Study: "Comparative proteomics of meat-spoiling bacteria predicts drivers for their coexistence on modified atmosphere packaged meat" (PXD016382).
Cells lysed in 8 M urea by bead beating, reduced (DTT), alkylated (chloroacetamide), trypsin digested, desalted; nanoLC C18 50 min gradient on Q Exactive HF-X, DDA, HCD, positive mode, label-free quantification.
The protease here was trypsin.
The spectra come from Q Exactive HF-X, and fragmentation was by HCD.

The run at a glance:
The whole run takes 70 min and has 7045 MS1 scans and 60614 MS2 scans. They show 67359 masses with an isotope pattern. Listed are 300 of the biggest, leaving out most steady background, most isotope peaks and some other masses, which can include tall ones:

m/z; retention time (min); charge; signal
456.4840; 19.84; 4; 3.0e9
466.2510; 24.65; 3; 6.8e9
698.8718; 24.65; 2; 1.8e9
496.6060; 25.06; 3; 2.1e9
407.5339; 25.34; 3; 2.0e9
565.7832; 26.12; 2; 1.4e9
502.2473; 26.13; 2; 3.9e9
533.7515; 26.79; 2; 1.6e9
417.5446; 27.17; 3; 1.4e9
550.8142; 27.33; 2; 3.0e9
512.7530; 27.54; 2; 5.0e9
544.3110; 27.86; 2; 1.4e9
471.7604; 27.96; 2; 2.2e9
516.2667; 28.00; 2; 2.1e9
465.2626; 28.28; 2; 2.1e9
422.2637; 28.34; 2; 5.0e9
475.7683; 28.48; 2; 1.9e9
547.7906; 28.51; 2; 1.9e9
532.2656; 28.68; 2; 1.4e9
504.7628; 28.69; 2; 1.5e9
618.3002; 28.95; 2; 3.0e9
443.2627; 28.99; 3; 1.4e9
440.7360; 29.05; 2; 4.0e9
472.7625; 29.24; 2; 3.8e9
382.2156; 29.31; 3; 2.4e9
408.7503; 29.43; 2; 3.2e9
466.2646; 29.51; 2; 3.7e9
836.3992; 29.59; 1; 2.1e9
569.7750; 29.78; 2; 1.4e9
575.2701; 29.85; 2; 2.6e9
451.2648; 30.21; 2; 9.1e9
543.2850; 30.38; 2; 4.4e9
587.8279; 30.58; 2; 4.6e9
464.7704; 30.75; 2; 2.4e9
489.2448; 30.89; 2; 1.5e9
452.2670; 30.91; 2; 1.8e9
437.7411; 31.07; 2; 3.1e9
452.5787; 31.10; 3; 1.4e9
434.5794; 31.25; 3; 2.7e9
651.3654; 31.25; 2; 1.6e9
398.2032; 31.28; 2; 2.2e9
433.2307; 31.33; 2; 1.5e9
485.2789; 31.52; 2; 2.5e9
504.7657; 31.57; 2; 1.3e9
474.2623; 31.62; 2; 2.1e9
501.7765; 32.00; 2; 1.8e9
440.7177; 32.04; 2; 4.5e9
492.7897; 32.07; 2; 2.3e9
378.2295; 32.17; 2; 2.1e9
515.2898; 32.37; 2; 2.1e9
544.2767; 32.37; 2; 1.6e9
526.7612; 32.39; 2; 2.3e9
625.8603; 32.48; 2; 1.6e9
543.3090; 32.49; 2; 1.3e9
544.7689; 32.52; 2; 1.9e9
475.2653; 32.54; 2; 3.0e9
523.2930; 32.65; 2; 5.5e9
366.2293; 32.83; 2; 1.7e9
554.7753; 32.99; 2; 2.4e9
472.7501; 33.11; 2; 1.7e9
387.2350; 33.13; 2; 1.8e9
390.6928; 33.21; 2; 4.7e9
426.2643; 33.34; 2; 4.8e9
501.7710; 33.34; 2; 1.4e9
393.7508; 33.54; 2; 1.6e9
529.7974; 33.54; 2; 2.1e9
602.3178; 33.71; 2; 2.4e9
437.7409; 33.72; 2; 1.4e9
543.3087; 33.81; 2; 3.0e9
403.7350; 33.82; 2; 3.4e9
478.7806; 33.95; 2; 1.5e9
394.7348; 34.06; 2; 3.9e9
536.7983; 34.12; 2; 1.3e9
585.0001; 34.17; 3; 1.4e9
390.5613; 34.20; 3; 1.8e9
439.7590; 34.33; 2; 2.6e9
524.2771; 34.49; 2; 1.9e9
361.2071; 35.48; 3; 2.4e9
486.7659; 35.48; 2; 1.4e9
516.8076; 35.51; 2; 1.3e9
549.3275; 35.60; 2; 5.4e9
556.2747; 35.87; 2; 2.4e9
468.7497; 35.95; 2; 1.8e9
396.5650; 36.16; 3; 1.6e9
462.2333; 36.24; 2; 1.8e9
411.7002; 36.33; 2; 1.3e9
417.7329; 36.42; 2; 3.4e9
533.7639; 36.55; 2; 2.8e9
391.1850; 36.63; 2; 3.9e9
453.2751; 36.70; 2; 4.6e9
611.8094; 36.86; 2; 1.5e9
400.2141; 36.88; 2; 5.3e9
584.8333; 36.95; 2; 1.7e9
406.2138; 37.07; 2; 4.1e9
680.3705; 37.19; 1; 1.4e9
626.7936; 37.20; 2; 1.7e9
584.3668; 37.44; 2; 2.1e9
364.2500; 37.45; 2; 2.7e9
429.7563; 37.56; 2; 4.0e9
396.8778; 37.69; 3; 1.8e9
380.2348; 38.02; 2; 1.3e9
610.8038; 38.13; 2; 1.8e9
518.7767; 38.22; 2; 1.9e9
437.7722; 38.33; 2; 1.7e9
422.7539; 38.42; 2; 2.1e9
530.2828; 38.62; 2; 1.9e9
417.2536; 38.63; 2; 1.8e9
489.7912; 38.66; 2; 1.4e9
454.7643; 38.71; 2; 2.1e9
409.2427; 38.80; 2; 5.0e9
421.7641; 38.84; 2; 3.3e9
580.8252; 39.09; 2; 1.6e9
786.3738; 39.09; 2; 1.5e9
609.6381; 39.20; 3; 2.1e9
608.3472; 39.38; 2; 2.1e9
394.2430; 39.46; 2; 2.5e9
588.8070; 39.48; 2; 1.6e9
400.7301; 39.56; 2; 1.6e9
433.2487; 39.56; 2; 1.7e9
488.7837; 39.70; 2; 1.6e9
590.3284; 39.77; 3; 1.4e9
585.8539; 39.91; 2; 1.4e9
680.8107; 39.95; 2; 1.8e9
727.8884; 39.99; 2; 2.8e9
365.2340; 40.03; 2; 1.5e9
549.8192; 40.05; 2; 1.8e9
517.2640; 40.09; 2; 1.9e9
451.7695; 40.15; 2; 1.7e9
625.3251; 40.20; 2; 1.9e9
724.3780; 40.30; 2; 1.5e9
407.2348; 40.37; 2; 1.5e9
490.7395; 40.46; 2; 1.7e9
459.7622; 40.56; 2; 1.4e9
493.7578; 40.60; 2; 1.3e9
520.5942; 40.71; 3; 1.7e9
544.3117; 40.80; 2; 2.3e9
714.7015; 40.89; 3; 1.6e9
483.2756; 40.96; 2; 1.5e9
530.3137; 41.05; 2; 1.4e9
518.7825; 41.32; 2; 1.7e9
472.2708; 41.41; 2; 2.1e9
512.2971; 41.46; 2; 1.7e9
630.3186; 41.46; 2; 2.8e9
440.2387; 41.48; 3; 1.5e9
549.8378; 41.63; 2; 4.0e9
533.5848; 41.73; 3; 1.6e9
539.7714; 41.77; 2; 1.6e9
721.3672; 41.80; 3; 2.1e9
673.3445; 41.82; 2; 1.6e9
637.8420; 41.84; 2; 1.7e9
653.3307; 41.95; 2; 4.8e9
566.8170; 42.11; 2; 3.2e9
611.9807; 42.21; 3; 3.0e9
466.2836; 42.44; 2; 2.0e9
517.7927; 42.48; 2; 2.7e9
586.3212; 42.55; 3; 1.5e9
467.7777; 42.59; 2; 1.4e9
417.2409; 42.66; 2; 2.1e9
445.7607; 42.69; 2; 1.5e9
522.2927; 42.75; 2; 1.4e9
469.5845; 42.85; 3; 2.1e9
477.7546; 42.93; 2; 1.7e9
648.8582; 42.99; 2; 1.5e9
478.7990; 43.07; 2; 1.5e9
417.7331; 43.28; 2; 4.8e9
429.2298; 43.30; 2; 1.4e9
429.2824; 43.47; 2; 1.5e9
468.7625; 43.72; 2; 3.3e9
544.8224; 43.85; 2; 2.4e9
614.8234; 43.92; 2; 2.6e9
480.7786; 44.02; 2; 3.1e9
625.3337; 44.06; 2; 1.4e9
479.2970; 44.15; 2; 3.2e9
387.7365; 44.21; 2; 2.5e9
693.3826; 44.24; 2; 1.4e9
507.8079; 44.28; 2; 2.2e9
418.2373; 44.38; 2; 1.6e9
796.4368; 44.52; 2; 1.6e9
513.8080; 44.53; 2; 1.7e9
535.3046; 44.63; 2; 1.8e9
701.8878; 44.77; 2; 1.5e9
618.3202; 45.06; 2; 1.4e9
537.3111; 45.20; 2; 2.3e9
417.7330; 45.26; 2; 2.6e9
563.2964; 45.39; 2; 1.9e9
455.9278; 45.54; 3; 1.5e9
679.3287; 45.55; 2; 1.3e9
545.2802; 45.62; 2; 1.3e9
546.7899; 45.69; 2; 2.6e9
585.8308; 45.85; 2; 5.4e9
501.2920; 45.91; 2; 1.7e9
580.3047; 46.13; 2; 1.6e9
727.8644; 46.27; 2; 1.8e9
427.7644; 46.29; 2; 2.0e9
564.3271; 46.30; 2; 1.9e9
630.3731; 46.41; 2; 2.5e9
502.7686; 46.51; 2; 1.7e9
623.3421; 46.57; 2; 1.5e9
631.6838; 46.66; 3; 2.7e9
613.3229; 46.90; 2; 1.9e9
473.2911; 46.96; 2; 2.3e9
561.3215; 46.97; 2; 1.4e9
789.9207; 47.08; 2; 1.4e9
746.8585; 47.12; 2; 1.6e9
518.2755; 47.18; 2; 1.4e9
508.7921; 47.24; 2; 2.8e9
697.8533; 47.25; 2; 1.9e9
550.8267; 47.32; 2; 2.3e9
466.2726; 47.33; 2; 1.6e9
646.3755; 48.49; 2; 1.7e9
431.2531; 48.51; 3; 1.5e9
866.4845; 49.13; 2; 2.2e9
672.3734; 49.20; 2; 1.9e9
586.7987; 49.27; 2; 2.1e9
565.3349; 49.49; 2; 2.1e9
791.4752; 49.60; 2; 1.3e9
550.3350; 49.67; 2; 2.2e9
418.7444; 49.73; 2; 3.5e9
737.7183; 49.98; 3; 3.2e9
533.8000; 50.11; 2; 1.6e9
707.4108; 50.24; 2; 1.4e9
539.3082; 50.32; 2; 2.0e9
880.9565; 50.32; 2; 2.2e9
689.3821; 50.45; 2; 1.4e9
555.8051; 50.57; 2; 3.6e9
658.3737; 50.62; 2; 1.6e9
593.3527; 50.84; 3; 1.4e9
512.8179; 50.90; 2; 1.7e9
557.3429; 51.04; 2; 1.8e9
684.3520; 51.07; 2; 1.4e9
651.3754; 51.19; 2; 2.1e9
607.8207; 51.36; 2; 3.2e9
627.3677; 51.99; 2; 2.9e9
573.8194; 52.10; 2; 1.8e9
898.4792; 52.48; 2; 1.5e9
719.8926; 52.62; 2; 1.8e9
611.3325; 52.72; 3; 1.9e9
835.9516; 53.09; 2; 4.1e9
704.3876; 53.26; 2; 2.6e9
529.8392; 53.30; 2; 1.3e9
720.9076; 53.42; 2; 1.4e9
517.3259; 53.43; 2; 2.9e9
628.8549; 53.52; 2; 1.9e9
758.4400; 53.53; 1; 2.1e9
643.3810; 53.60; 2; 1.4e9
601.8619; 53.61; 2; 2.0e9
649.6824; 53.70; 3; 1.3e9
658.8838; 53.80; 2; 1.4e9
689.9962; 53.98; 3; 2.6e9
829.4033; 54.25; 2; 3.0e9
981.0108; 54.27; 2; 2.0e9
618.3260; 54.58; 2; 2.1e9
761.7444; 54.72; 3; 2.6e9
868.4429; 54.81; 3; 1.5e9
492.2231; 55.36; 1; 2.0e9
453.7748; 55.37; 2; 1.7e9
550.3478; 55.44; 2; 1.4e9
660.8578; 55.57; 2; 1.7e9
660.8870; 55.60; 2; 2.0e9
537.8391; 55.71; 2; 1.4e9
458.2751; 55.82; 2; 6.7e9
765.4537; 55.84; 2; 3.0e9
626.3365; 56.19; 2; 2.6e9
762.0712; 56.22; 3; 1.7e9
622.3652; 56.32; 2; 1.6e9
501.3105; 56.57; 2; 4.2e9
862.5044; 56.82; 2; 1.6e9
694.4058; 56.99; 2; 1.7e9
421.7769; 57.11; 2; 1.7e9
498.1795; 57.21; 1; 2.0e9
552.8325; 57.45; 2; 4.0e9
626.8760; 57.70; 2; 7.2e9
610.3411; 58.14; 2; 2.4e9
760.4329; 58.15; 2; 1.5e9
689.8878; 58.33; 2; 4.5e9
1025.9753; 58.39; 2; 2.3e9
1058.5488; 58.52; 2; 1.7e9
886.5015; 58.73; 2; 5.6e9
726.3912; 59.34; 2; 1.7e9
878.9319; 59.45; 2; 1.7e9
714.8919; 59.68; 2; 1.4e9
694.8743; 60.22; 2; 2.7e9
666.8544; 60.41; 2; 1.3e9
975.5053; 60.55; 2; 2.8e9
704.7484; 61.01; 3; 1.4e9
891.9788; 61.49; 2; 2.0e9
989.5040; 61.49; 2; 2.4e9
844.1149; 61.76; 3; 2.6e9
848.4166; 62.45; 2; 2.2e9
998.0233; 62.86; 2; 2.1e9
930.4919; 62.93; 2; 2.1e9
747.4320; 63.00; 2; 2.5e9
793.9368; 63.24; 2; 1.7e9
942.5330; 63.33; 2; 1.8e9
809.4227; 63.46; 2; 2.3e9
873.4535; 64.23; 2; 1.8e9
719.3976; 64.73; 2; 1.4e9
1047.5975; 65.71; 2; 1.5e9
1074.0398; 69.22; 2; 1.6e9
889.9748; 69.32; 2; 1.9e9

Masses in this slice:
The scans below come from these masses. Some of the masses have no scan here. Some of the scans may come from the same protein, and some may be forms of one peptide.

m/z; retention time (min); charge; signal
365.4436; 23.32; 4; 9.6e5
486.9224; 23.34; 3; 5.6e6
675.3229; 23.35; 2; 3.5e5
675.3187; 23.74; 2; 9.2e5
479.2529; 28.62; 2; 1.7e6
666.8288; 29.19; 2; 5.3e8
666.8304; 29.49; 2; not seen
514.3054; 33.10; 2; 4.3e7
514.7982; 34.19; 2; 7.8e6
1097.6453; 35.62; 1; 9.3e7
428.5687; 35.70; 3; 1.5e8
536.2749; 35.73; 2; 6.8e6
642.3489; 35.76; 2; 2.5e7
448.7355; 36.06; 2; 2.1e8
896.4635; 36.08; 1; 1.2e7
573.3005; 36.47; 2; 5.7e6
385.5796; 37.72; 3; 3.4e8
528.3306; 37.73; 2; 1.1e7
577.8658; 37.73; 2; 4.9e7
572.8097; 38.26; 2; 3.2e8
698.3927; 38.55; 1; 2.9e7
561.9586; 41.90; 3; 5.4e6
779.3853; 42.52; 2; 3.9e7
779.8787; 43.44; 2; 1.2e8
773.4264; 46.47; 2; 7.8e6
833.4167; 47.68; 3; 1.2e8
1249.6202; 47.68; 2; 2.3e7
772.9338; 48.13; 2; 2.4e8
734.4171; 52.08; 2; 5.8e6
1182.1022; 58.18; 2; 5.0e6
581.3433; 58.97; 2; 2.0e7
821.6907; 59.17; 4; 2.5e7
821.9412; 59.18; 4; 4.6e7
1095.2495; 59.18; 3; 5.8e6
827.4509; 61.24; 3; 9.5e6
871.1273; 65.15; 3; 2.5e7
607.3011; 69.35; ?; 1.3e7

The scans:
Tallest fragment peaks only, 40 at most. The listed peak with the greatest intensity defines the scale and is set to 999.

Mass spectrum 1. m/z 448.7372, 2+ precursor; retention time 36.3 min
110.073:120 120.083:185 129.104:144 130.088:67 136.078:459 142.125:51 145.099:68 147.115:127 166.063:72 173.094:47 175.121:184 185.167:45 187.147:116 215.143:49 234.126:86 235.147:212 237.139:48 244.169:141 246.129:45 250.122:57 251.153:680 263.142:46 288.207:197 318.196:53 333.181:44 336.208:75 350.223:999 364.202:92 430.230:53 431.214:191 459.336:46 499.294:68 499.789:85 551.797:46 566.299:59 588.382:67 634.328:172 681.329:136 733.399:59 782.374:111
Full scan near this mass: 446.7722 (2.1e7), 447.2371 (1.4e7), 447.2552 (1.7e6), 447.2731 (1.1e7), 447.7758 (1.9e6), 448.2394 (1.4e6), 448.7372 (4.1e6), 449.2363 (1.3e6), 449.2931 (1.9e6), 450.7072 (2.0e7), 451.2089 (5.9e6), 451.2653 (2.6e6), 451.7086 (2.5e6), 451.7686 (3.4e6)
First choice: YVEFNPK - near certain, 98%
Peak labels: 120.08 -> F immonium | 129.10 -> y1-H2O | 130.09 -> y1-NH3 | 136.08 -> Y immonium | 147.12 -> y1 | 235.15 -> a2 | 244.17 -> y2 | 263.14 -> b2 | 634.33 -> y5 | 733.40 -> y6

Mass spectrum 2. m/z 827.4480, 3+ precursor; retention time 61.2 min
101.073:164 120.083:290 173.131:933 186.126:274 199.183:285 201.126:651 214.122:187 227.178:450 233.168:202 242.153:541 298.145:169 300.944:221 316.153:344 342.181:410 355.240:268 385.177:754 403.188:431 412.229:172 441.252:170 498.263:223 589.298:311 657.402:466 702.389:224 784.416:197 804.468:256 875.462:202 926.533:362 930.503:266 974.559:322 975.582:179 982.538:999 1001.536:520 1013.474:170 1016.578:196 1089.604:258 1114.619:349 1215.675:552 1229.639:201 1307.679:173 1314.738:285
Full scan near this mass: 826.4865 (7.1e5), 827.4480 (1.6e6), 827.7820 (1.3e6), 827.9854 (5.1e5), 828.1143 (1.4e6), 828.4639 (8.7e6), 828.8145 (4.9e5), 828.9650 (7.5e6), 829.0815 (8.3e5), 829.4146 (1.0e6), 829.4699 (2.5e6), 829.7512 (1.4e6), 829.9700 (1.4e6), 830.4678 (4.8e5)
First choice: IQLILSDLDETLLNDDGSIHQK - long shot, 30%
Peak labels: 242.15 -> b2 | 355.24 -> b3 | 412.23 -> y3 | 1013.47 -> y9

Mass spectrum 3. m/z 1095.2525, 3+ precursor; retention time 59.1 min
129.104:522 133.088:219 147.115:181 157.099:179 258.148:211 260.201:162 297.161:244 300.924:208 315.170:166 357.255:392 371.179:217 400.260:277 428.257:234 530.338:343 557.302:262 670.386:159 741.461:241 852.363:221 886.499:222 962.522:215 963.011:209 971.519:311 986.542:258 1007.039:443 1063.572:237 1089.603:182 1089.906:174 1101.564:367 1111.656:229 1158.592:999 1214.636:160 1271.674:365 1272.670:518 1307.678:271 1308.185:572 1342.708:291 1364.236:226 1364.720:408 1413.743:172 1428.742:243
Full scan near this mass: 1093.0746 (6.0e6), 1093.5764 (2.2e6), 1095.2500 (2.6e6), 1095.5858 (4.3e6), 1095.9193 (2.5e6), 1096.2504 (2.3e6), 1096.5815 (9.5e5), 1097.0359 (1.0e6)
First choice: GVTGLELADILHIDHANTAALGDNLNDAAQIK - near certain, 99%
Peak labels: 129.10 -> a2 | 147.12 -> y1 | 157.10 -> b2 | 258.15 -> b3 | 260.20 -> y2 | 297.16 -> b4-H2O | 315.17 -> b4 | 400.26 -> a5 | 428.26 -> b5 | 530.34 -> y5 | 557.30 -> b6 | 670.39 -> b7 | 962.52 -> b19-H2O++ | 963.01 -> b19-NH3++ | 971.52 -> b19++ | 986.54 -> y9 | 1007.04 -> b20++ | 1063.57 -> b21++ | 1101.56 -> y10 | 1158.59 -> y11 | 1214.64 -> y23++ | 1271.67 -> y12 | 1272.67 -> y12 M+1 | 1307.68 -> y25++ | 1308.19 -> y25++ M+1 | 1342.71 -> y13 | 1364.24 -> y26++ | 1413.74 -> y14 | 1428.74 -> y27++

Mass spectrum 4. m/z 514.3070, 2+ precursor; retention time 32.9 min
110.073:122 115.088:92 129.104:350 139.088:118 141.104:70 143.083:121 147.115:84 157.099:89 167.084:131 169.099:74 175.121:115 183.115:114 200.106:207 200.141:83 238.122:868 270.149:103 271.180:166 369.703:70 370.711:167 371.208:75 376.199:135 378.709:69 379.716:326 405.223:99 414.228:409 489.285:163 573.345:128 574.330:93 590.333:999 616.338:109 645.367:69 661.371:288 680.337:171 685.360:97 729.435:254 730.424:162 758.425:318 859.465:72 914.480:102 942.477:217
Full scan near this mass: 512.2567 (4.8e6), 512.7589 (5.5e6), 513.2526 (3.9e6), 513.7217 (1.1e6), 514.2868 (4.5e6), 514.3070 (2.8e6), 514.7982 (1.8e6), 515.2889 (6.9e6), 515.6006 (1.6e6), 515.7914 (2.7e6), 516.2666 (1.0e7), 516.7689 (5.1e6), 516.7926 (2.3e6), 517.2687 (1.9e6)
First choice: AAGVGVAVANAK - very likely, 90%
Peak labels: 115.09 -> a2 | 129.10 -> y1-H2O | 143.08 -> b2 | 147.12 -> y1 | 200.11 -> b3 | 200.14 -> y2-H2O | 573.35 -> y6 | 729.44 -> y8

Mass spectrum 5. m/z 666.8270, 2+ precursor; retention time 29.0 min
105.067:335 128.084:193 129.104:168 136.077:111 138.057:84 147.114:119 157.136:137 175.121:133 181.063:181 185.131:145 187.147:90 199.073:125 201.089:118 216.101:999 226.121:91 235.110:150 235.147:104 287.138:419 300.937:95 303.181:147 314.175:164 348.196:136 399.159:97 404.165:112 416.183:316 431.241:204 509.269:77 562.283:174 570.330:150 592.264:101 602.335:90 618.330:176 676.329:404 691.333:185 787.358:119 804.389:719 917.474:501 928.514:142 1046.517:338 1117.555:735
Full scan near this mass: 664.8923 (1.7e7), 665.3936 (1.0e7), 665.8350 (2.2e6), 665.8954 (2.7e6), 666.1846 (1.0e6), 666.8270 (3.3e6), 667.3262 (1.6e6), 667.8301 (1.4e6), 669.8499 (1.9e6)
First choice: SQAEIQNMQQR - near certain, 99%
Peak labels: 175.12 -> y1 | 199.07 -> b2-NH3 | 201.09 -> int(AE) | 216.10 -> b2 | 287.14 -> b3 | 303.18 -> y2 | 314.18 -> int(AEI) | 399.16 -> b4-NH3 | 416.18 -> b4 | 431.24 -> y3 | 562.28 -> y4 | 676.33 -> y5 | 787.36 -> y6-NH3 | 804.39 -> y6 | 917.47 -> y7 | 1046.52 -> y8 | 1117.56 -> y9

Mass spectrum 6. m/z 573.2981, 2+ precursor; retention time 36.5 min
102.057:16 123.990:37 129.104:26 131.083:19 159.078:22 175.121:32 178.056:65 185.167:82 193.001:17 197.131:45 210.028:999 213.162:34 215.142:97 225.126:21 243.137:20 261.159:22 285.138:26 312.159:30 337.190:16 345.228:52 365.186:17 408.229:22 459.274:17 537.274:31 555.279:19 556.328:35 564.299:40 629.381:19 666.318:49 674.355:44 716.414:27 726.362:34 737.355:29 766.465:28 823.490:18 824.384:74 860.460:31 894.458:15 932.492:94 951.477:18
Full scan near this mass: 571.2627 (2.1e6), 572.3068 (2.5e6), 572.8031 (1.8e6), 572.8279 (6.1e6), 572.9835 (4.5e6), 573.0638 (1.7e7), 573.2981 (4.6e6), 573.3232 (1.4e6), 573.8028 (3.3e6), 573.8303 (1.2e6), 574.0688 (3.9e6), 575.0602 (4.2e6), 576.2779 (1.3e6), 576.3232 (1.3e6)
First choice: unassigned

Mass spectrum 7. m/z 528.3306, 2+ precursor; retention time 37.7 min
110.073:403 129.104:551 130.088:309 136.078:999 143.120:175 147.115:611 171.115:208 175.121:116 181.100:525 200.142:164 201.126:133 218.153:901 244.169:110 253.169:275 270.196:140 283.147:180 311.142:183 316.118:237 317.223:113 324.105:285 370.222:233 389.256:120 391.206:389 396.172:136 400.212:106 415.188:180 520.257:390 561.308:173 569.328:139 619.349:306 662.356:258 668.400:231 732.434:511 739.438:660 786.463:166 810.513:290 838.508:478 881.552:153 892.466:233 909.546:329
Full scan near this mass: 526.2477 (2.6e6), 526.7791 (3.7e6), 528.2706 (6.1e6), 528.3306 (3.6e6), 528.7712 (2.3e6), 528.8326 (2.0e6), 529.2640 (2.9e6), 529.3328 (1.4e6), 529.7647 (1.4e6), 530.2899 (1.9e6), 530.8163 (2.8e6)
First choice: LRPAMVAVAK - near certain, 99%
Peak labels: 129.10 -> y1-H2O | 130.09 -> y1-NH3 | 147.12 -> y1 | 200.14 -> y2-H2O | 201.13 -> y2-NH3 | 218.15 -> y2 | 244.17 -> y5++ | 253.17 -> b2-NH3 | 270.20 -> b2 | 317.22 -> y3 | 370.22 -> b7++ | 569.33 -> b5 | 668.40 -> b6 | 739.44 -> b7 | 786.46 -> y8 | 810.51 -> a8 | 838.51 -> b8 | 881.55 -> a9 | 909.55 -> b9

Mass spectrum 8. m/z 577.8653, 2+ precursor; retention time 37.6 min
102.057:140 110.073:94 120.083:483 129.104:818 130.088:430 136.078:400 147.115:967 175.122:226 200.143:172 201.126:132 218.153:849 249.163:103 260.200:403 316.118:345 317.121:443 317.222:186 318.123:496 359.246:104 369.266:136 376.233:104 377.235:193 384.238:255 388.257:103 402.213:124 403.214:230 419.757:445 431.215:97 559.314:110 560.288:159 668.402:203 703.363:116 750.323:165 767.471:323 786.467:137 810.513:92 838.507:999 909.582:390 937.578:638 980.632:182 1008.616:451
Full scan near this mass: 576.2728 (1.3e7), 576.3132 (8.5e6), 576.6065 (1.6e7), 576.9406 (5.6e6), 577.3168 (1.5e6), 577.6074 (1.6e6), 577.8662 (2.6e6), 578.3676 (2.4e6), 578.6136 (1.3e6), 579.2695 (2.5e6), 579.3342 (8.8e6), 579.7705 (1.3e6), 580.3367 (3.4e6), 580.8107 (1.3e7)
Compared with scan 7, the neutral mass is about 99.07 Da heavier. The two peak together, so the shorter may have broken off the longer in the ion source. Recurring here: that scan's y1, y2, y3 and y8. Shifted by that mass, divided by the ion's charge: that scan's b2 to 369.27 (b3 here), b5 to 668.40 (b6 here), b6 to 767.47 (b7 here), b7 to 838.51 (b8 here), b7++ to 419.76 (b8++ here).
First choice: VLRPAMVAVAK - near certain, 99%
Peak labels: 129.10 -> y1-H2O | 130.09 -> y1-NH3 | 147.12 -> y1 | 200.14 -> y2-H2O | 201.13 -> y2-NH3 | 218.15 -> y2 | 317.22 -> y3 | 369.27 -> b3 | 384.24 -> b7++ | 388.26 -> y4 | 419.76 -> b8++ | 668.40 -> b6 | 767.47 -> b7 | 786.47 -> y8 | 810.51 -> a8 | 838.51 -> b8 | 909.58 -> a9 | 937.58 -> b9 | 1008.62 -> b10

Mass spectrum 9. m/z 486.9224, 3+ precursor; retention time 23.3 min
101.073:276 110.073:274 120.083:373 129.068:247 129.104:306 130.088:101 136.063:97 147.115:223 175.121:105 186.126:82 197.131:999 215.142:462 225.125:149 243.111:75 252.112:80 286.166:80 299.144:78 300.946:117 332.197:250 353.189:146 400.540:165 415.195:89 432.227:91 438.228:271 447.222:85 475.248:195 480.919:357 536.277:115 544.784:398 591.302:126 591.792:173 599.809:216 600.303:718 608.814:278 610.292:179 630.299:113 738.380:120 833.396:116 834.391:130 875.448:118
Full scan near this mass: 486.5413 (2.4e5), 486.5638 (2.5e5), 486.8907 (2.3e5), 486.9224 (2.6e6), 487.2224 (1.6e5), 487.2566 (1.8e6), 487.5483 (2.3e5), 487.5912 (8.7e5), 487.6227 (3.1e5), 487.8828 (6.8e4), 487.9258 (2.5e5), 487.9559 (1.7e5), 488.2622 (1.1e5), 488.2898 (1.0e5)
First choice: EIQNVHKYDGQK - near certain, 99%
Peak labels: 101.07 -> Q immonium | 110.07 -> H immonium | 129.10 -> y1-H2O | 130.09 -> y1-NH3 | 147.12 -> y1 | 215.14 -> a2 | 225.13 -> b2-H2O | 243.11 -> int(QN) | 332.20 -> y3 | 353.19 -> b3-H2O | 438.23 -> y7++ | 447.22 -> y4 | 480.92 -> precursor-H2O+++ | 544.78 -> y9++ | 599.81 -> y10-H2O++ | 600.30 -> y10-NH3++ | 608.81 -> y10++ | 610.29 -> y5 | 738.38 -> y6 | 875.45 -> y7

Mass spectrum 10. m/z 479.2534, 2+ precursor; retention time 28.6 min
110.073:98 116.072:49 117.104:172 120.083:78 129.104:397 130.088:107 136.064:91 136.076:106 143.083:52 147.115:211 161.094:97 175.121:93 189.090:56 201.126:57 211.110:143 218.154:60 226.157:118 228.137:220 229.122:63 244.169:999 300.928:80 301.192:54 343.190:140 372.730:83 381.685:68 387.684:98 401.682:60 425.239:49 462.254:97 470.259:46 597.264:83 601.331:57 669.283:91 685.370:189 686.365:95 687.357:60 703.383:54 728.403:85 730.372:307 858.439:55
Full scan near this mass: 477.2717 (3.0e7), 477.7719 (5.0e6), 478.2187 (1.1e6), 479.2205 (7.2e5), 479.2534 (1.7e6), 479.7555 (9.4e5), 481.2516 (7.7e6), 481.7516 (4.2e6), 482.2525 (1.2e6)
First choice: VQEEIDPK - near certain, 98%
Peak labels: 129.10 -> y1-H2O | 130.09 -> y1-NH3 | 147.12 -> y1 | 211.11 -> b2-NH3 | 226.16 -> y2-H2O | 228.14 -> b2 | 244.17 -> y2 | 601.33 -> y5 | 730.37 -> y6

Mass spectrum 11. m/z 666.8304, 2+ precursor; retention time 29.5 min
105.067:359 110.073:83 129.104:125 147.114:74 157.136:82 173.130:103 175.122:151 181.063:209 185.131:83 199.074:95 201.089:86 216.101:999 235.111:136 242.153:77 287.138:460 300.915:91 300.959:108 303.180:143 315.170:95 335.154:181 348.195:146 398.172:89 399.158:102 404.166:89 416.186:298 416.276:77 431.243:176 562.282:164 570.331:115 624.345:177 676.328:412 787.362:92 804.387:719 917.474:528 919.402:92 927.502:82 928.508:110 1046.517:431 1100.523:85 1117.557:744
Same precursor as scan 5 and at about the same time. Recurring here: scan 5's y2, y3, y4, y5, y6, y7, y8 and y9.
First choice: SQAEIQNMQQR - near certain, 99%
Peak labels: 175.12 -> y1 | 199.07 -> b2-NH3 | 201.09 -> int(AE) | 216.10 -> b2 | 242.15 -> int(IQ) | 287.14 -> b3 | 303.18 -> y2 | 398.17 -> b4-H2O | 399.16 -> b4-NH3 | 416.19 -> b4 | 431.24 -> y3 | 562.28 -> y4 | 676.33 -> y5 | 787.36 -> y6-NH3 | 804.39 -> y6 | 917.47 -> y7 | 1046.52 -> y8 | 1100.52 -> y9-NH3 | 1117.56 -> y9

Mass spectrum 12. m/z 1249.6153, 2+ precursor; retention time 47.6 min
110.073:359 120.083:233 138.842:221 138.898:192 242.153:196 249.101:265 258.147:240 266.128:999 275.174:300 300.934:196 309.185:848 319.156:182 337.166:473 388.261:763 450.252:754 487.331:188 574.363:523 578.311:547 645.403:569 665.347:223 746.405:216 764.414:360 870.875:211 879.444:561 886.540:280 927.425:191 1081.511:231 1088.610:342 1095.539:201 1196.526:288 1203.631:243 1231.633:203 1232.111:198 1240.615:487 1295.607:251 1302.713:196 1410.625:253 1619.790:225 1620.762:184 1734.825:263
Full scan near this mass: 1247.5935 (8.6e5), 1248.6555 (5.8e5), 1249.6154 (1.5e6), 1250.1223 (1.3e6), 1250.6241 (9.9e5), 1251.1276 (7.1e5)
First choice: HQAIQSVDSDDVDSDQIASVLQK - near certain, 99%
Peak labels: 110.07 -> H immonium | 242.15 -> int(IQ) | 249.10 -> b2-NH3 | 258.15 -> y2-NH3 | 266.13 -> b2 | 275.17 -> y2 | 319.16 -> b3-H2O | 337.17 -> b3 | 388.26 -> y3 | 450.25 -> b4 | 487.33 -> y4 | 574.36 -> y5 | 578.31 -> b5 | 645.40 -> y6 | 665.35 -> b6 | 746.41 -> b7-H2O | 764.41 -> b7 | 870.88 -> b16++ | 879.44 -> b8 | 886.54 -> y8 | 927.43 -> b17++ | 1081.51 -> b10 | 1088.61 -> y10 | 1196.53 -> b11 | 1203.63 -> y11 | 1240.62 -> precursor-H2O++ | 1295.61 -> b12 | 1302.71 -> y12 | 1410.63 -> b13 | 1619.79 -> y15 | 1734.83 -> y16

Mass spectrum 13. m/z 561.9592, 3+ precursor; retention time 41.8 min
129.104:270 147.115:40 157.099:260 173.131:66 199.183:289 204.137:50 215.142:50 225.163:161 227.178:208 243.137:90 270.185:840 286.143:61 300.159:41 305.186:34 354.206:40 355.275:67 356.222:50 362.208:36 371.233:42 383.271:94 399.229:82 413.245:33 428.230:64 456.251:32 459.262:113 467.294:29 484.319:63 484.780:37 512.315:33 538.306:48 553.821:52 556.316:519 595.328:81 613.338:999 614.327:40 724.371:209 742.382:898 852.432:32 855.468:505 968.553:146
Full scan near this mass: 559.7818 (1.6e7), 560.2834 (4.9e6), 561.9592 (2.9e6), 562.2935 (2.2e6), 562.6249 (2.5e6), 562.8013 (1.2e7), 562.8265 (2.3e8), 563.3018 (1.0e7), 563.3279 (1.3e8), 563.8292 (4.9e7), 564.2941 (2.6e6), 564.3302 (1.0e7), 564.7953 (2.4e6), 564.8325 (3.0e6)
First choice: EEVVAQHNMSLDLAK - toss-up, 55%
Peak labels: 147.12 -> y1

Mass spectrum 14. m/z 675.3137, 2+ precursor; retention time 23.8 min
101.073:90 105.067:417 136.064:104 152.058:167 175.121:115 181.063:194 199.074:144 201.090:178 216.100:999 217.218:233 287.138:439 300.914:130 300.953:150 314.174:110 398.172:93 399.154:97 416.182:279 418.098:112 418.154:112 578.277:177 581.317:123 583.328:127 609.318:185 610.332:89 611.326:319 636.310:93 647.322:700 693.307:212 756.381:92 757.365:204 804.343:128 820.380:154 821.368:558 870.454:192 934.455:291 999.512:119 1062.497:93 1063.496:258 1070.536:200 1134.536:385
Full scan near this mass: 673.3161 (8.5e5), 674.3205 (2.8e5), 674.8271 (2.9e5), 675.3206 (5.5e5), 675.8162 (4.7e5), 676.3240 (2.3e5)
Compared with scan 11, this peptide measures about 16.97 Da heavier. Recurring here: scan 11's b2, b3, b4 and y1. Shifted by that mass: scan 11's y5 to 693.31, y6 to 821.37, y7 to 934.46, y8 to 1063.50, y9 to 1134.54.
First choice: SQAEIQN(deam)M(ox)QQR - near certain, 98%
Peak labels: 101.07 -> Q immonium | 175.12 -> y1 | 199.07 -> b2-NH3 | 201.09 -> int(AE) | 216.10 -> b2 | 287.14 -> b3 | 314.17 -> int(AEI) | 398.17 -> b4-H2O | 399.15 -> b4-NH3 | 416.18 -> b4 | 578.28 -> y4 | 693.31 -> y5 | 757.37 -> y6-CH4SO | 804.34 -> y6-NH3 | 821.37 -> y6 | 870.45 -> y7-CH4SO | 934.46 -> y7 | 1063.50 -> y8 | 1070.54 -> y9-CH4SO | 1134.54 -> y9

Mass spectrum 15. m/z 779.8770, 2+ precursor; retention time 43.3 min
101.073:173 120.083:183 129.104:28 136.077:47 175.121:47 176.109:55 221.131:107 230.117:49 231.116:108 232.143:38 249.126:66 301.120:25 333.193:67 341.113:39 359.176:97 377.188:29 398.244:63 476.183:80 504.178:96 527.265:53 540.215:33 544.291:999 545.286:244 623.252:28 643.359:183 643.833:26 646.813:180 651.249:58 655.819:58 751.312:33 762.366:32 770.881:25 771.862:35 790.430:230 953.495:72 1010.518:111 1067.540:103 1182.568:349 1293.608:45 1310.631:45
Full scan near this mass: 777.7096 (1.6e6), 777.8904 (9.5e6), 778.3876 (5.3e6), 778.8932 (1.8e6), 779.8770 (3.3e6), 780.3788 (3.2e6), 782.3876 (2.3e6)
First choice: FTQN(deam)GGYFVPNTGR - near certain, 99%
Peak labels: 101.07 -> Q immonium | 120.08 -> F immonium | 136.08 -> Y immonium | 175.12 -> y1 | 221.13 -> a2 | 230.12 -> int(TQ) | 231.12 -> b2-H2O | 232.14 -> y2 | 249.13 -> b2 | 301.12 -> int(QN(deam)G) | 333.19 -> y3 | 359.18 -> b3-H2O | 377.19 -> b3 | 527.27 -> y5-NH3 | 544.29 -> y5 | 643.36 -> y6 | 646.81 -> y12-H2O++ | 655.82 -> y12++ | 751.31 -> b7-H2O | 790.43 -> y7 | 953.50 -> y8 | 1010.52 -> y9 | 1067.54 -> y10 | 1182.57 -> y11 | 1293.61 -> y12-NH3 | 1310.63 -> y12

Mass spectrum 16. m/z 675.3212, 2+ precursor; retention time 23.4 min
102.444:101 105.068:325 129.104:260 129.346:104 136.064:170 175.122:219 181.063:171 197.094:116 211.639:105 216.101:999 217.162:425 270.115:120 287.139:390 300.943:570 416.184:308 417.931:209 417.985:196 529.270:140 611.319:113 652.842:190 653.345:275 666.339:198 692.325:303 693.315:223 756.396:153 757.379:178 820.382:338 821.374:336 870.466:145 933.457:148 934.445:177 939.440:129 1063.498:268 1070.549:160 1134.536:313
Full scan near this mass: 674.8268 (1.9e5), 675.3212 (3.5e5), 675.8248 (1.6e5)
First choice: SQAEIQN(deam)M(ox)QQR - toss-up, 40%; alternatively SQAEIQ(deam)NM(ox)QQR - long shot, 35%; alternatively SQAEIQNM(ox)QQ(deam)R - long shot, 10%; alternatively SQAEIQNM(ox)Q(deam)QR - long shot, 10%
Peak labels for the leading candidate: 175.12 -> y1 | 216.10 -> b2 | 270.12 -> b3-NH3 | 287.14 -> b3 | 416.18 -> b4 | 529.27 -> b5 | 821.37 -> y6 | 934.45 -> y7 | 1063.50 -> y8 | 1134.54 -> y9

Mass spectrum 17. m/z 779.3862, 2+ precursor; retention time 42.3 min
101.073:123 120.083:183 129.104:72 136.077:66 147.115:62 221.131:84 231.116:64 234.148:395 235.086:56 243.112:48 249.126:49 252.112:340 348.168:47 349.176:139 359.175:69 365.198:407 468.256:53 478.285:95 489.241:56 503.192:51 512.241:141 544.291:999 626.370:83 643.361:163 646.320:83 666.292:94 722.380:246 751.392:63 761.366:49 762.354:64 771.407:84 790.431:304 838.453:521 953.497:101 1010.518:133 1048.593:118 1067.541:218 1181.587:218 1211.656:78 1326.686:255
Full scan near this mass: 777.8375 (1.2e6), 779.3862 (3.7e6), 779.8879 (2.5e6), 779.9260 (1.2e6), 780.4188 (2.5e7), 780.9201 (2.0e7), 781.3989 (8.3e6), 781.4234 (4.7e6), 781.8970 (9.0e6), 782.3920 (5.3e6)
Against scan 15, this peptide measures about 0.98 Da lighter. The peaks in common include scan 15's b2, y5, y6, y7, y8, y9 and y10. Moved by the same mass: that scan's y11 to 1181.59.
First choice: FTQNGGYFVPNTGR - near certain, 99%
Peak labels: 101.07 -> Q immonium | 120.08 -> F immonium | 136.08 -> Y immonium | 221.13 -> a2 | 231.12 -> b2-H2O | 243.11 -> int(QN) | 249.13 -> b2 | 359.18 -> b3-H2O | 544.29 -> y5 | 643.36 -> y6 | 646.32 -> y12-H2O++ | 790.43 -> y7 | 953.50 -> y8 | 1010.52 -> y9 | 1067.54 -> y10 | 1181.59 -> y11

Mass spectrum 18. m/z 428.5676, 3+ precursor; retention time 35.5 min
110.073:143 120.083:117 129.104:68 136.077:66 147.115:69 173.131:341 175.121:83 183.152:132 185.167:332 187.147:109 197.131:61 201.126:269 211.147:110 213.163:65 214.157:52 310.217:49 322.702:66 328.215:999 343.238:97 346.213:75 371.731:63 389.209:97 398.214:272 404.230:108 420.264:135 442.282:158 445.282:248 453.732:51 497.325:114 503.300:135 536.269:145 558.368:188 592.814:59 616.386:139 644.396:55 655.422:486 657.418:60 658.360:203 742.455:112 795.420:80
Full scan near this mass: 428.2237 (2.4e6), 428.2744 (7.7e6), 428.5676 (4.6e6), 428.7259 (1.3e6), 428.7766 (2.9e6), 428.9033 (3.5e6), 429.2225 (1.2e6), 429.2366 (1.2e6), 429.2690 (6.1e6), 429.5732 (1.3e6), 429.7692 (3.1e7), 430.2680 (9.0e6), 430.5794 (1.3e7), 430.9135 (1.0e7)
First choice: VIFEHSEPAVR - near certain, 99%
Peak labels: 110.07 -> H immonium | 120.08 -> F immonium | 175.12 -> y1 | 185.17 -> a2 | 213.16 -> b2 | 389.21 -> y7-H2O++ | 398.21 -> y7++ | 442.28 -> y4 | 453.73 -> y8-H2O++ | 536.27 -> y9++ | 592.81 -> y10++ | 658.36 -> y6 | 795.42 -> y7
Looks chimeric with: ISPLVQAK (2+, m/z 428.27): 147.12 -> y1 | 201.13 -> b2 | 346.21 -> y3 | 445.28 -> y4 | 558.37 -> y5 | 655.42 -> y6 | 742.46 -> y7

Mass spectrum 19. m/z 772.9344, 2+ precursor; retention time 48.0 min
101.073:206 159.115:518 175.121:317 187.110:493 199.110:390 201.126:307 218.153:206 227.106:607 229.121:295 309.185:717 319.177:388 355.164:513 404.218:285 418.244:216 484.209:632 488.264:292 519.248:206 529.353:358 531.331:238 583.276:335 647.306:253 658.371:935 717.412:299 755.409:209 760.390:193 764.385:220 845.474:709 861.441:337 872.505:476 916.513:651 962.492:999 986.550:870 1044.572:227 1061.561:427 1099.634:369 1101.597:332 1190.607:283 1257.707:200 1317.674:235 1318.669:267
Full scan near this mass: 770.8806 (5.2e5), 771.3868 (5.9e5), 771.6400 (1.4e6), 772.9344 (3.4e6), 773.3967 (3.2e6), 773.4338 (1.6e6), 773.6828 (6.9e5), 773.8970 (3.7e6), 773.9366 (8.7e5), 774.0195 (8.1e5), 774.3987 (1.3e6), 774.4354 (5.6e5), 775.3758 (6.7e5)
First choice: SVTGTLNTLGLNQAR - near certain, 99%
Peak labels: 101.07 -> Q immonium | 159.12 -> a2 | 175.12 -> y1 | 187.11 -> b2 | 488.26 -> y4 | 658.37 -> y6 | 872.51 -> y8 | 986.55 -> y9 | 1099.63 -> y10 | 1257.71 -> y12
Looks chimeric with: VEDTGQAGAWLVSGR (2+, m/z 773.40): 229.12 -> b2 | 319.18 -> y3 | 418.24 -> y4 | 531.33 -> y5 | 717.41 -> y6 | 845.47 -> y8 | 916.51 -> y9 | 1044.57 -> y10 | 1101.60 -> y11 | 1317.67 -> y13

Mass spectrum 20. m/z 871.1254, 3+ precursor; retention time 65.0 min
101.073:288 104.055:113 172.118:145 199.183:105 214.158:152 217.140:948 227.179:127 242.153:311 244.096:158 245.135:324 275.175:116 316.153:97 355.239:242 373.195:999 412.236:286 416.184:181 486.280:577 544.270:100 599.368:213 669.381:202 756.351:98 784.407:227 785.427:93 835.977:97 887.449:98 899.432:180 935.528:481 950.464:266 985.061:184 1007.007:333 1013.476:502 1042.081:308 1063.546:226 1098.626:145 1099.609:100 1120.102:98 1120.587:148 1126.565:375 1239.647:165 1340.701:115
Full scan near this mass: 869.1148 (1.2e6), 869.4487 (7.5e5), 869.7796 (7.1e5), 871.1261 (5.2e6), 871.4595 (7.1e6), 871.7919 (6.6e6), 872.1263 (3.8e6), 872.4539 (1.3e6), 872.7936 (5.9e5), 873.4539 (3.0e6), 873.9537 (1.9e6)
First choice: MIQLILSDLDETLLNDDGSIHQK - near certain, 99%
Peak labels: 101.07 -> Q immonium | 104.06 -> M immonium | 199.18 -> int(LI-CO) | 214.16 -> int(IQ-CO) | 217.14 -> a2 | 227.18 -> int(LI) | 242.15 -> int(IQ) | 245.14 -> b2 | 275.18 -> y2 | 316.15 -> int(LSD) | 355.24 -> int(IQL) | 373.20 -> b3 | 412.24 -> y3 | 486.28 -> b4 | 599.37 -> b5 | 669.38 -> y6 | 784.41 -> y7 | 899.43 -> y8 | 950.46 -> y17++ | 1007.01 -> y18++ | 1013.48 -> y9 | 1063.55 -> y19++ | 1120.10 -> y20++ | 1126.57 -> y10 | 1239.65 -> y11 | 1340.70 -> y12

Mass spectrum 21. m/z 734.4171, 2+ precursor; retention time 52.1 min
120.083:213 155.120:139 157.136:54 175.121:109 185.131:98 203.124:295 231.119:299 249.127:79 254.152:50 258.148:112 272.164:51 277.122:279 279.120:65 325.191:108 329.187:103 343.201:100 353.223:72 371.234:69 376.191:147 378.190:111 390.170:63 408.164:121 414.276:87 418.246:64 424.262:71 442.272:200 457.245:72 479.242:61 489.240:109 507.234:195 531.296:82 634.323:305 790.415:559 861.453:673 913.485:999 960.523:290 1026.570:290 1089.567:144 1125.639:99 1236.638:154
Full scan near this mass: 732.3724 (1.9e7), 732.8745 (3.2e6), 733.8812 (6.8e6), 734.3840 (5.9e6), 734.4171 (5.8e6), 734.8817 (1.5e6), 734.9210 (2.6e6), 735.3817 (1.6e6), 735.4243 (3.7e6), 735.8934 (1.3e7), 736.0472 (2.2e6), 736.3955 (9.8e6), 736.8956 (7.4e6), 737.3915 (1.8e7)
First choice: LASAVLPAVDNLER - very likely, 90%
Peak labels: 157.14 -> a2 | 175.12 -> y1 | 185.13 -> b2 | 254.15 -> b3-H2O | 258.15 -> int(SAV) | 272.16 -> b3 | 325.19 -> b4-H2O | 329.19 -> int(ASAV) | 343.20 -> b4 | 371.23 -> int(SAVL) | 414.28 -> a5 | 424.26 -> b5-H2O | 442.27 -> b5 | 457.25 -> y8++ | 531.30 -> y4 | 913.49 -> y8 | 1026.57 -> y9 | 1125.64 -> y10
Looks chimeric with: VMFEVAGVSEATAR (2+, m/z 733.88): 231.12 -> b2 | 378.19 -> b3 | 418.25 -> y4 | 507.23 -> b4 | 634.32 -> y6 | 790.42 -> y8 | 861.45 -> y9 | 960.52 -> y10 | 1089.57 -> y11 | 1236.64 -> y12

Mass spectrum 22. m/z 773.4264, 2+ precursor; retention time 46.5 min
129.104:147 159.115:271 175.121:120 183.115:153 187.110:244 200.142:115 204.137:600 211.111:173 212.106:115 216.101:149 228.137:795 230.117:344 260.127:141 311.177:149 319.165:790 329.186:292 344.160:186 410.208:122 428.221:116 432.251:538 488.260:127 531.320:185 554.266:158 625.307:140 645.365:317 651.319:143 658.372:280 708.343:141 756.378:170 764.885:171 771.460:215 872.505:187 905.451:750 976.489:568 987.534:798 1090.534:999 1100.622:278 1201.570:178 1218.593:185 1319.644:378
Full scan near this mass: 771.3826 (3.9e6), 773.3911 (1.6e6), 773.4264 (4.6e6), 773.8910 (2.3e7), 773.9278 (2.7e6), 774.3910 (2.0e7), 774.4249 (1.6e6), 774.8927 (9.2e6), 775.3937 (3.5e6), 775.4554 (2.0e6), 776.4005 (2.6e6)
Relative to scan 19, this peptide measures about 0.98 Da heavier. Shared peaks include scan 19's b2, y1, y4, y6 and y8. Moved by the same mass: scan 19's y9 to 987.53, y10 to 1100.62.
First choice: SVTGTLN(deam)TLGLNQAR - near certain, 99%
Peak labels: 159.12 -> a2 | 175.12 -> y1 | 187.11 -> b2 | 260.13 -> int(TGT) | 428.22 -> b5-H2O | 488.26 -> y4 | 658.37 -> y6 | 771.46 -> y7 | 872.51 -> y8 | 987.53 -> y9 | 1100.62 -> y10

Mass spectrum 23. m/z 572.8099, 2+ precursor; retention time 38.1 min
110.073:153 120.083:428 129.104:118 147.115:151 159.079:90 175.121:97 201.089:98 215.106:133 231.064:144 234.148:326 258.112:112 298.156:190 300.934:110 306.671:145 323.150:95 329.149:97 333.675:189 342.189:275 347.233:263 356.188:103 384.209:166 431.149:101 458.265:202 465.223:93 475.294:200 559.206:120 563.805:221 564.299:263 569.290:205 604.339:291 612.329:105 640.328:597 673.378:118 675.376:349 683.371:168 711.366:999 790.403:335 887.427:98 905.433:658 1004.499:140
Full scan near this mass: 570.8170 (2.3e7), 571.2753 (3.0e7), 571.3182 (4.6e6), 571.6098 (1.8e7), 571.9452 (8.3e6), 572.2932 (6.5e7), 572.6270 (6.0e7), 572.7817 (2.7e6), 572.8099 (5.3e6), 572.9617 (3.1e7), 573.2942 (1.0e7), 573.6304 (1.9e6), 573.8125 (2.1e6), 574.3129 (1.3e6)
First choice: QTELNEALAR - toss-up, 60%
Peak labels: 175.12 -> y1 | 563.81 -> precursor-H2O++ | 564.30 -> precursor-NH3++

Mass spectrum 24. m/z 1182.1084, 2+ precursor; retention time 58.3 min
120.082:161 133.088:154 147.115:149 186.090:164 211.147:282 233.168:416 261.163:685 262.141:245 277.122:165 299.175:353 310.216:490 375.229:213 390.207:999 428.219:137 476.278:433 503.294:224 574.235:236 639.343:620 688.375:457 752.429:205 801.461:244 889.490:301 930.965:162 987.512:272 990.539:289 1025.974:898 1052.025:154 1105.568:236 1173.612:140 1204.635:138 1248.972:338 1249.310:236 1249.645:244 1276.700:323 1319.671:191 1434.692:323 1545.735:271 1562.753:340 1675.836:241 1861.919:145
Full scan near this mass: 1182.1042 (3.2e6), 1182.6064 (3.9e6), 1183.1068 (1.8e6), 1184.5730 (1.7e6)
First choice: IFELGQIQDDVDTHIYTLDK - near certain, 99%
Peak labels: 120.08 -> F immonium | 147.12 -> y1 | 186.09 -> int(GQ) | 233.17 -> a2 | 261.16 -> b2 | 262.14 -> y2 | 277.12 -> int(FE) | 299.18 -> int(LGQ) | 375.23 -> y3 | 390.21 -> b3 | 428.22 -> int(ELGQ) | 476.28 -> y4 | 503.29 -> b4 | 639.34 -> y5 | 688.38 -> b6 | 752.43 -> y6 | 801.46 -> b7 | 889.49 -> y7 | 930.97 -> y16++ | 987.51 -> y17++ | 990.54 -> y8 | 1052.03 -> y18++ | 1105.57 -> y9 | 1204.64 -> y10 | 1319.67 -> y11 | 1434.69 -> y12 | 1545.74 -> y13-NH3 | 1562.75 -> y13 | 1675.84 -> y14

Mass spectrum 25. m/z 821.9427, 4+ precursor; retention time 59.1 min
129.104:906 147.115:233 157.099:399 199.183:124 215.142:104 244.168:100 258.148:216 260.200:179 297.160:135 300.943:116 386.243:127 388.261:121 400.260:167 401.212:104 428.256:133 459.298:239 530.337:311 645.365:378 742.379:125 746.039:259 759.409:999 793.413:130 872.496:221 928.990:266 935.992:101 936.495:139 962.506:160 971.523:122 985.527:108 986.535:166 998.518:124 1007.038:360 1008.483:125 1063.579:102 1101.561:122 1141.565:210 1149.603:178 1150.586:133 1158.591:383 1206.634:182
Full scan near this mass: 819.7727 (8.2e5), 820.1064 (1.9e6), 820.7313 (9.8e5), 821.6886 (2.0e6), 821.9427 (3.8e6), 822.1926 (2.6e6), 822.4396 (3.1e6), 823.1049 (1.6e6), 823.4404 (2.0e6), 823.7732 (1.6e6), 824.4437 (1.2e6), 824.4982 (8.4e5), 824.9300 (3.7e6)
First choice: GVTGLELADILHIDHANTAALGDNLNDAAQIK isolated at M+1 - near certain, 99%
Peak labels: 129.10 -> a2 | 147.12 -> y1 | 157.10 -> b2 | 258.15 -> b3 | 260.20 -> y2 | 297.16 -> b4-H2O | 388.26 -> y3 | 400.26 -> a5 | 428.26 -> b5 | 459.30 -> y4 | 530.34 -> y5 | 645.37 -> y6 | 742.38 -> y7-NH3 | 759.41 -> y7 | 872.50 -> y8 | 935.99 -> b18++ | 936.50 -> b18++ M+1 | 962.51 -> b19-H2O++ | 971.52 -> b19++ | 986.54 -> y9 | 998.52 -> b20-NH3++ | 1007.04 -> b20++ | 1063.58 -> b21++ | 1101.56 -> y10 | 1141.57 -> y11-NH3 | 1149.60 -> b23++ | 1158.59 -> y11 | 1206.63 -> b24++

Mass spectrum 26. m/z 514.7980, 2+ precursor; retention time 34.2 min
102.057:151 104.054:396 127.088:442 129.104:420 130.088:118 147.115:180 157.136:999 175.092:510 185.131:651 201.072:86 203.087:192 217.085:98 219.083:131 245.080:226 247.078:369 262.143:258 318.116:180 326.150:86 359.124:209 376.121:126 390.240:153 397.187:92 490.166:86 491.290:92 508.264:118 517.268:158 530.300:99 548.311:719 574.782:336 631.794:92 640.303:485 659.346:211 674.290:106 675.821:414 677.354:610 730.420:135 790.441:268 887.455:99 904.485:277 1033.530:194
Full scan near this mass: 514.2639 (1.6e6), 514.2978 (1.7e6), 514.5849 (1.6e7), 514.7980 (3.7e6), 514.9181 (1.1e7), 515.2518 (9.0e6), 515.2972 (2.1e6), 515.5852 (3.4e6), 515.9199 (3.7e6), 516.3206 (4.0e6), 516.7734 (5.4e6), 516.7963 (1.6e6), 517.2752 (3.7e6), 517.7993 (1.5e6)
First choice: AAGVGVAVAN(deam)AK - long shot, 30%
Peak labels: 129.10 -> y1-H2O | 130.09 -> y1-NH3 | 147.12 -> y1 | 730.42 -> y8

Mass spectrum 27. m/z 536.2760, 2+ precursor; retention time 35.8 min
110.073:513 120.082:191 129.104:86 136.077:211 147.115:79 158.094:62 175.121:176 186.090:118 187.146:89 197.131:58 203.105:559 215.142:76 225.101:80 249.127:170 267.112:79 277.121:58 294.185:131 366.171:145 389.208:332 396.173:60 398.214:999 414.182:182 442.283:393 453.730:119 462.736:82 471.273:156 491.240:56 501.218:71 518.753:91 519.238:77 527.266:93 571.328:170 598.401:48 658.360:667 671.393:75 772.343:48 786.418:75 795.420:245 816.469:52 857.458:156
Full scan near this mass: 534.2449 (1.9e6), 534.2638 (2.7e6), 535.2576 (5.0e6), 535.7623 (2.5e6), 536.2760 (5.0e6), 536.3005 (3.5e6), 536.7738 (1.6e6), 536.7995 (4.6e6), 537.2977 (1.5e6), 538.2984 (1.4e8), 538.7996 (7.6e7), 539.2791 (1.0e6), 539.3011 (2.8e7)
Compared with scan 18, the neutral mass is about 212.14 Da lighter. The two peak together, so the shorter may have broken off the longer in the ion source. Recurring here: that scan's y1, y4, y6, y7 and y7++.
First choice: FEHSEPAVR - very likely, 90%
Peak labels: 110.07 -> H immonium | 120.08 -> F immonium | 158.09 -> y1-NH3 | 175.12 -> y1 | 225.10 -> int(HS) | 249.13 -> a2 | 267.11 -> int(EH) | 277.12 -> b2 | 389.21 -> y7-H2O++ | 396.17 -> b3-H2O | 398.21 -> y7++ | 414.18 -> b3 | 442.28 -> y4 | 453.73 -> y8-H2O++ | 462.74 -> y8++ | 501.22 -> b4 | 527.27 -> precursor-H2O++ | 571.33 -> y5 | 658.36 -> y6 | 795.42 -> y7

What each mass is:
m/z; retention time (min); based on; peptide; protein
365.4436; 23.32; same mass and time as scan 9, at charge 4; EIQNVHKYDGQK; grpE
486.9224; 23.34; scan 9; EIQNVHKYDGQK; grpE
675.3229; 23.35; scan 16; SQAEIQN(deam)M(ox)QQR (site uncertain); grpE
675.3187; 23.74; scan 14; SQAEIQN(deam)M(ox)QQR; grpE
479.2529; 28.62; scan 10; VQEEIDPK; grpE
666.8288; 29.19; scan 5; SQAEIQNMQQR; grpE
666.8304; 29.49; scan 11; SQAEIQNMQQR; grpE
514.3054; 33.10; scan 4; AAGVGVAVANAK; Cof-type HAD-IIB family hydrolase (A0A9Q3SY72)
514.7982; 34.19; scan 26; AAGVGVAVAN(deam)AK (only a guess); Cof-type HAD-IIB family hydrolase (A0A9Q3SY72), if the peptide is right
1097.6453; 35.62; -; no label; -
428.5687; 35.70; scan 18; VIFEHSEPAVR; Cof-type HAD-IIB family hydrolase (A0A9Q3SY72)
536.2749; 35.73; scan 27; FEHSEPAVR; Cof-type HAD-IIB family hydrolase (A0A9Q3SY72)
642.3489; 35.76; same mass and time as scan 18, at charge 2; VIFEHSEPAVR; Cof-type HAD-IIB family hydrolase (A0A9Q3SY72)
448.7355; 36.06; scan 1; YVEFNPK; Cof-type HAD-IIB family hydrolase (A0A9Q3SY72)
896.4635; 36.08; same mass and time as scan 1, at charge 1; YVEFNPK; Cof-type HAD-IIB family hydrolase (A0A9Q3SY72)
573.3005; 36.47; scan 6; no label; -
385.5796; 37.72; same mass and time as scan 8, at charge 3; VLRPAMVAVAK; grpE
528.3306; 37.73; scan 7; LRPAMVAVAK; grpE
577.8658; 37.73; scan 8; VLRPAMVAVAK; grpE
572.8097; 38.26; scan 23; QTELNEALAR (uncertain); grpE, if the peptide is right
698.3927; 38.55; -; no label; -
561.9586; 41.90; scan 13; EEVVAQHNMSLDLAK (uncertain); Cof-type HAD-IIB family hydrolase (A0A9Q3SY72), if the peptide is right
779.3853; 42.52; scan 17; FTQNGGYFVPNTGR; Cof-type HAD-IIB family hydrolase (A0A9Q3SY72)
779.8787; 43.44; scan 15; FTQN(deam)GGYFVPNTGR; Cof-type HAD-IIB family hydrolase (A0A9Q3SY72)
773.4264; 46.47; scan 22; SVTGTLN(deam)TLGLNQAR; Cof-type HAD-IIB family hydrolase (A0A9Q3SY72)
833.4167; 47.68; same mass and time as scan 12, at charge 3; HQAIQSVDSDDVDSDQIASVLQK; grpE
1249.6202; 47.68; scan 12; HQAIQSVDSDDVDSDQIASVLQK; grpE
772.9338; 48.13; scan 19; SVTGTLNTLGLNQAR; Cof-type HAD-IIB family hydrolase (A0A9Q3SY72)
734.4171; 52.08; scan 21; LASAVLPAVDNLER; grpE
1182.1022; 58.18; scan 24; IFELGQIQDDVDTHIYTLDK; Cof-type HAD-IIB family hydrolase (A0A9Q3SY72)
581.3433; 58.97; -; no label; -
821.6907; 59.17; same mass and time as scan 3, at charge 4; GVTGLELADILHIDHANTAALGDNLNDAAQIK; Cof-type HAD-IIB family hydrolase (A0A9Q3SY72)
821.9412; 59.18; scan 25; GVTGLELADILHIDHANTAALGDNLNDAAQIK isolated at M+1; Cof-type HAD-IIB family hydrolase (A0A9Q3SY72)
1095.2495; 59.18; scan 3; GVTGLELADILHIDHANTAALGDNLNDAAQIK; Cof-type HAD-IIB family hydrolase (A0A9Q3SY72)
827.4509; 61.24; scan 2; IQLILSDLDETLLNDDGSIHQK (only a guess); Cof-type HAD-IIB family hydrolase (A0A9Q3SY72), if the peptide is right
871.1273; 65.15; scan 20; MIQLILSDLDETLLNDDGSIHQK; Cof-type HAD-IIB family hydrolase (A0A9Q3SY72)
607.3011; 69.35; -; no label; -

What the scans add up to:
- Scans 1, 3, 4, 15, 17, 18, 19, 20, 22, 24, 25 and 27: 9 peptides of Cof-type HAD-IIB family hydrolase (C122C_1973, A0A9Q3SY72). These scans cover residues 1-23, 31-44, 48-62, 98-117, 158-168, 192-198 and 203-246 of its 275 residues. Scans 2, 13 and 26 may belong here too.
- Scans 5, 7, 8, 9, 10, 11, 12, 14, 16 and 21: 7 peptides of Protein GrpE (grpE, A0A9Q3XTT4). These scans cover residues 38-45, 66-76, 80-105, 154-176 and 184-194 of its 194 residues. Scan 23 may belong here too.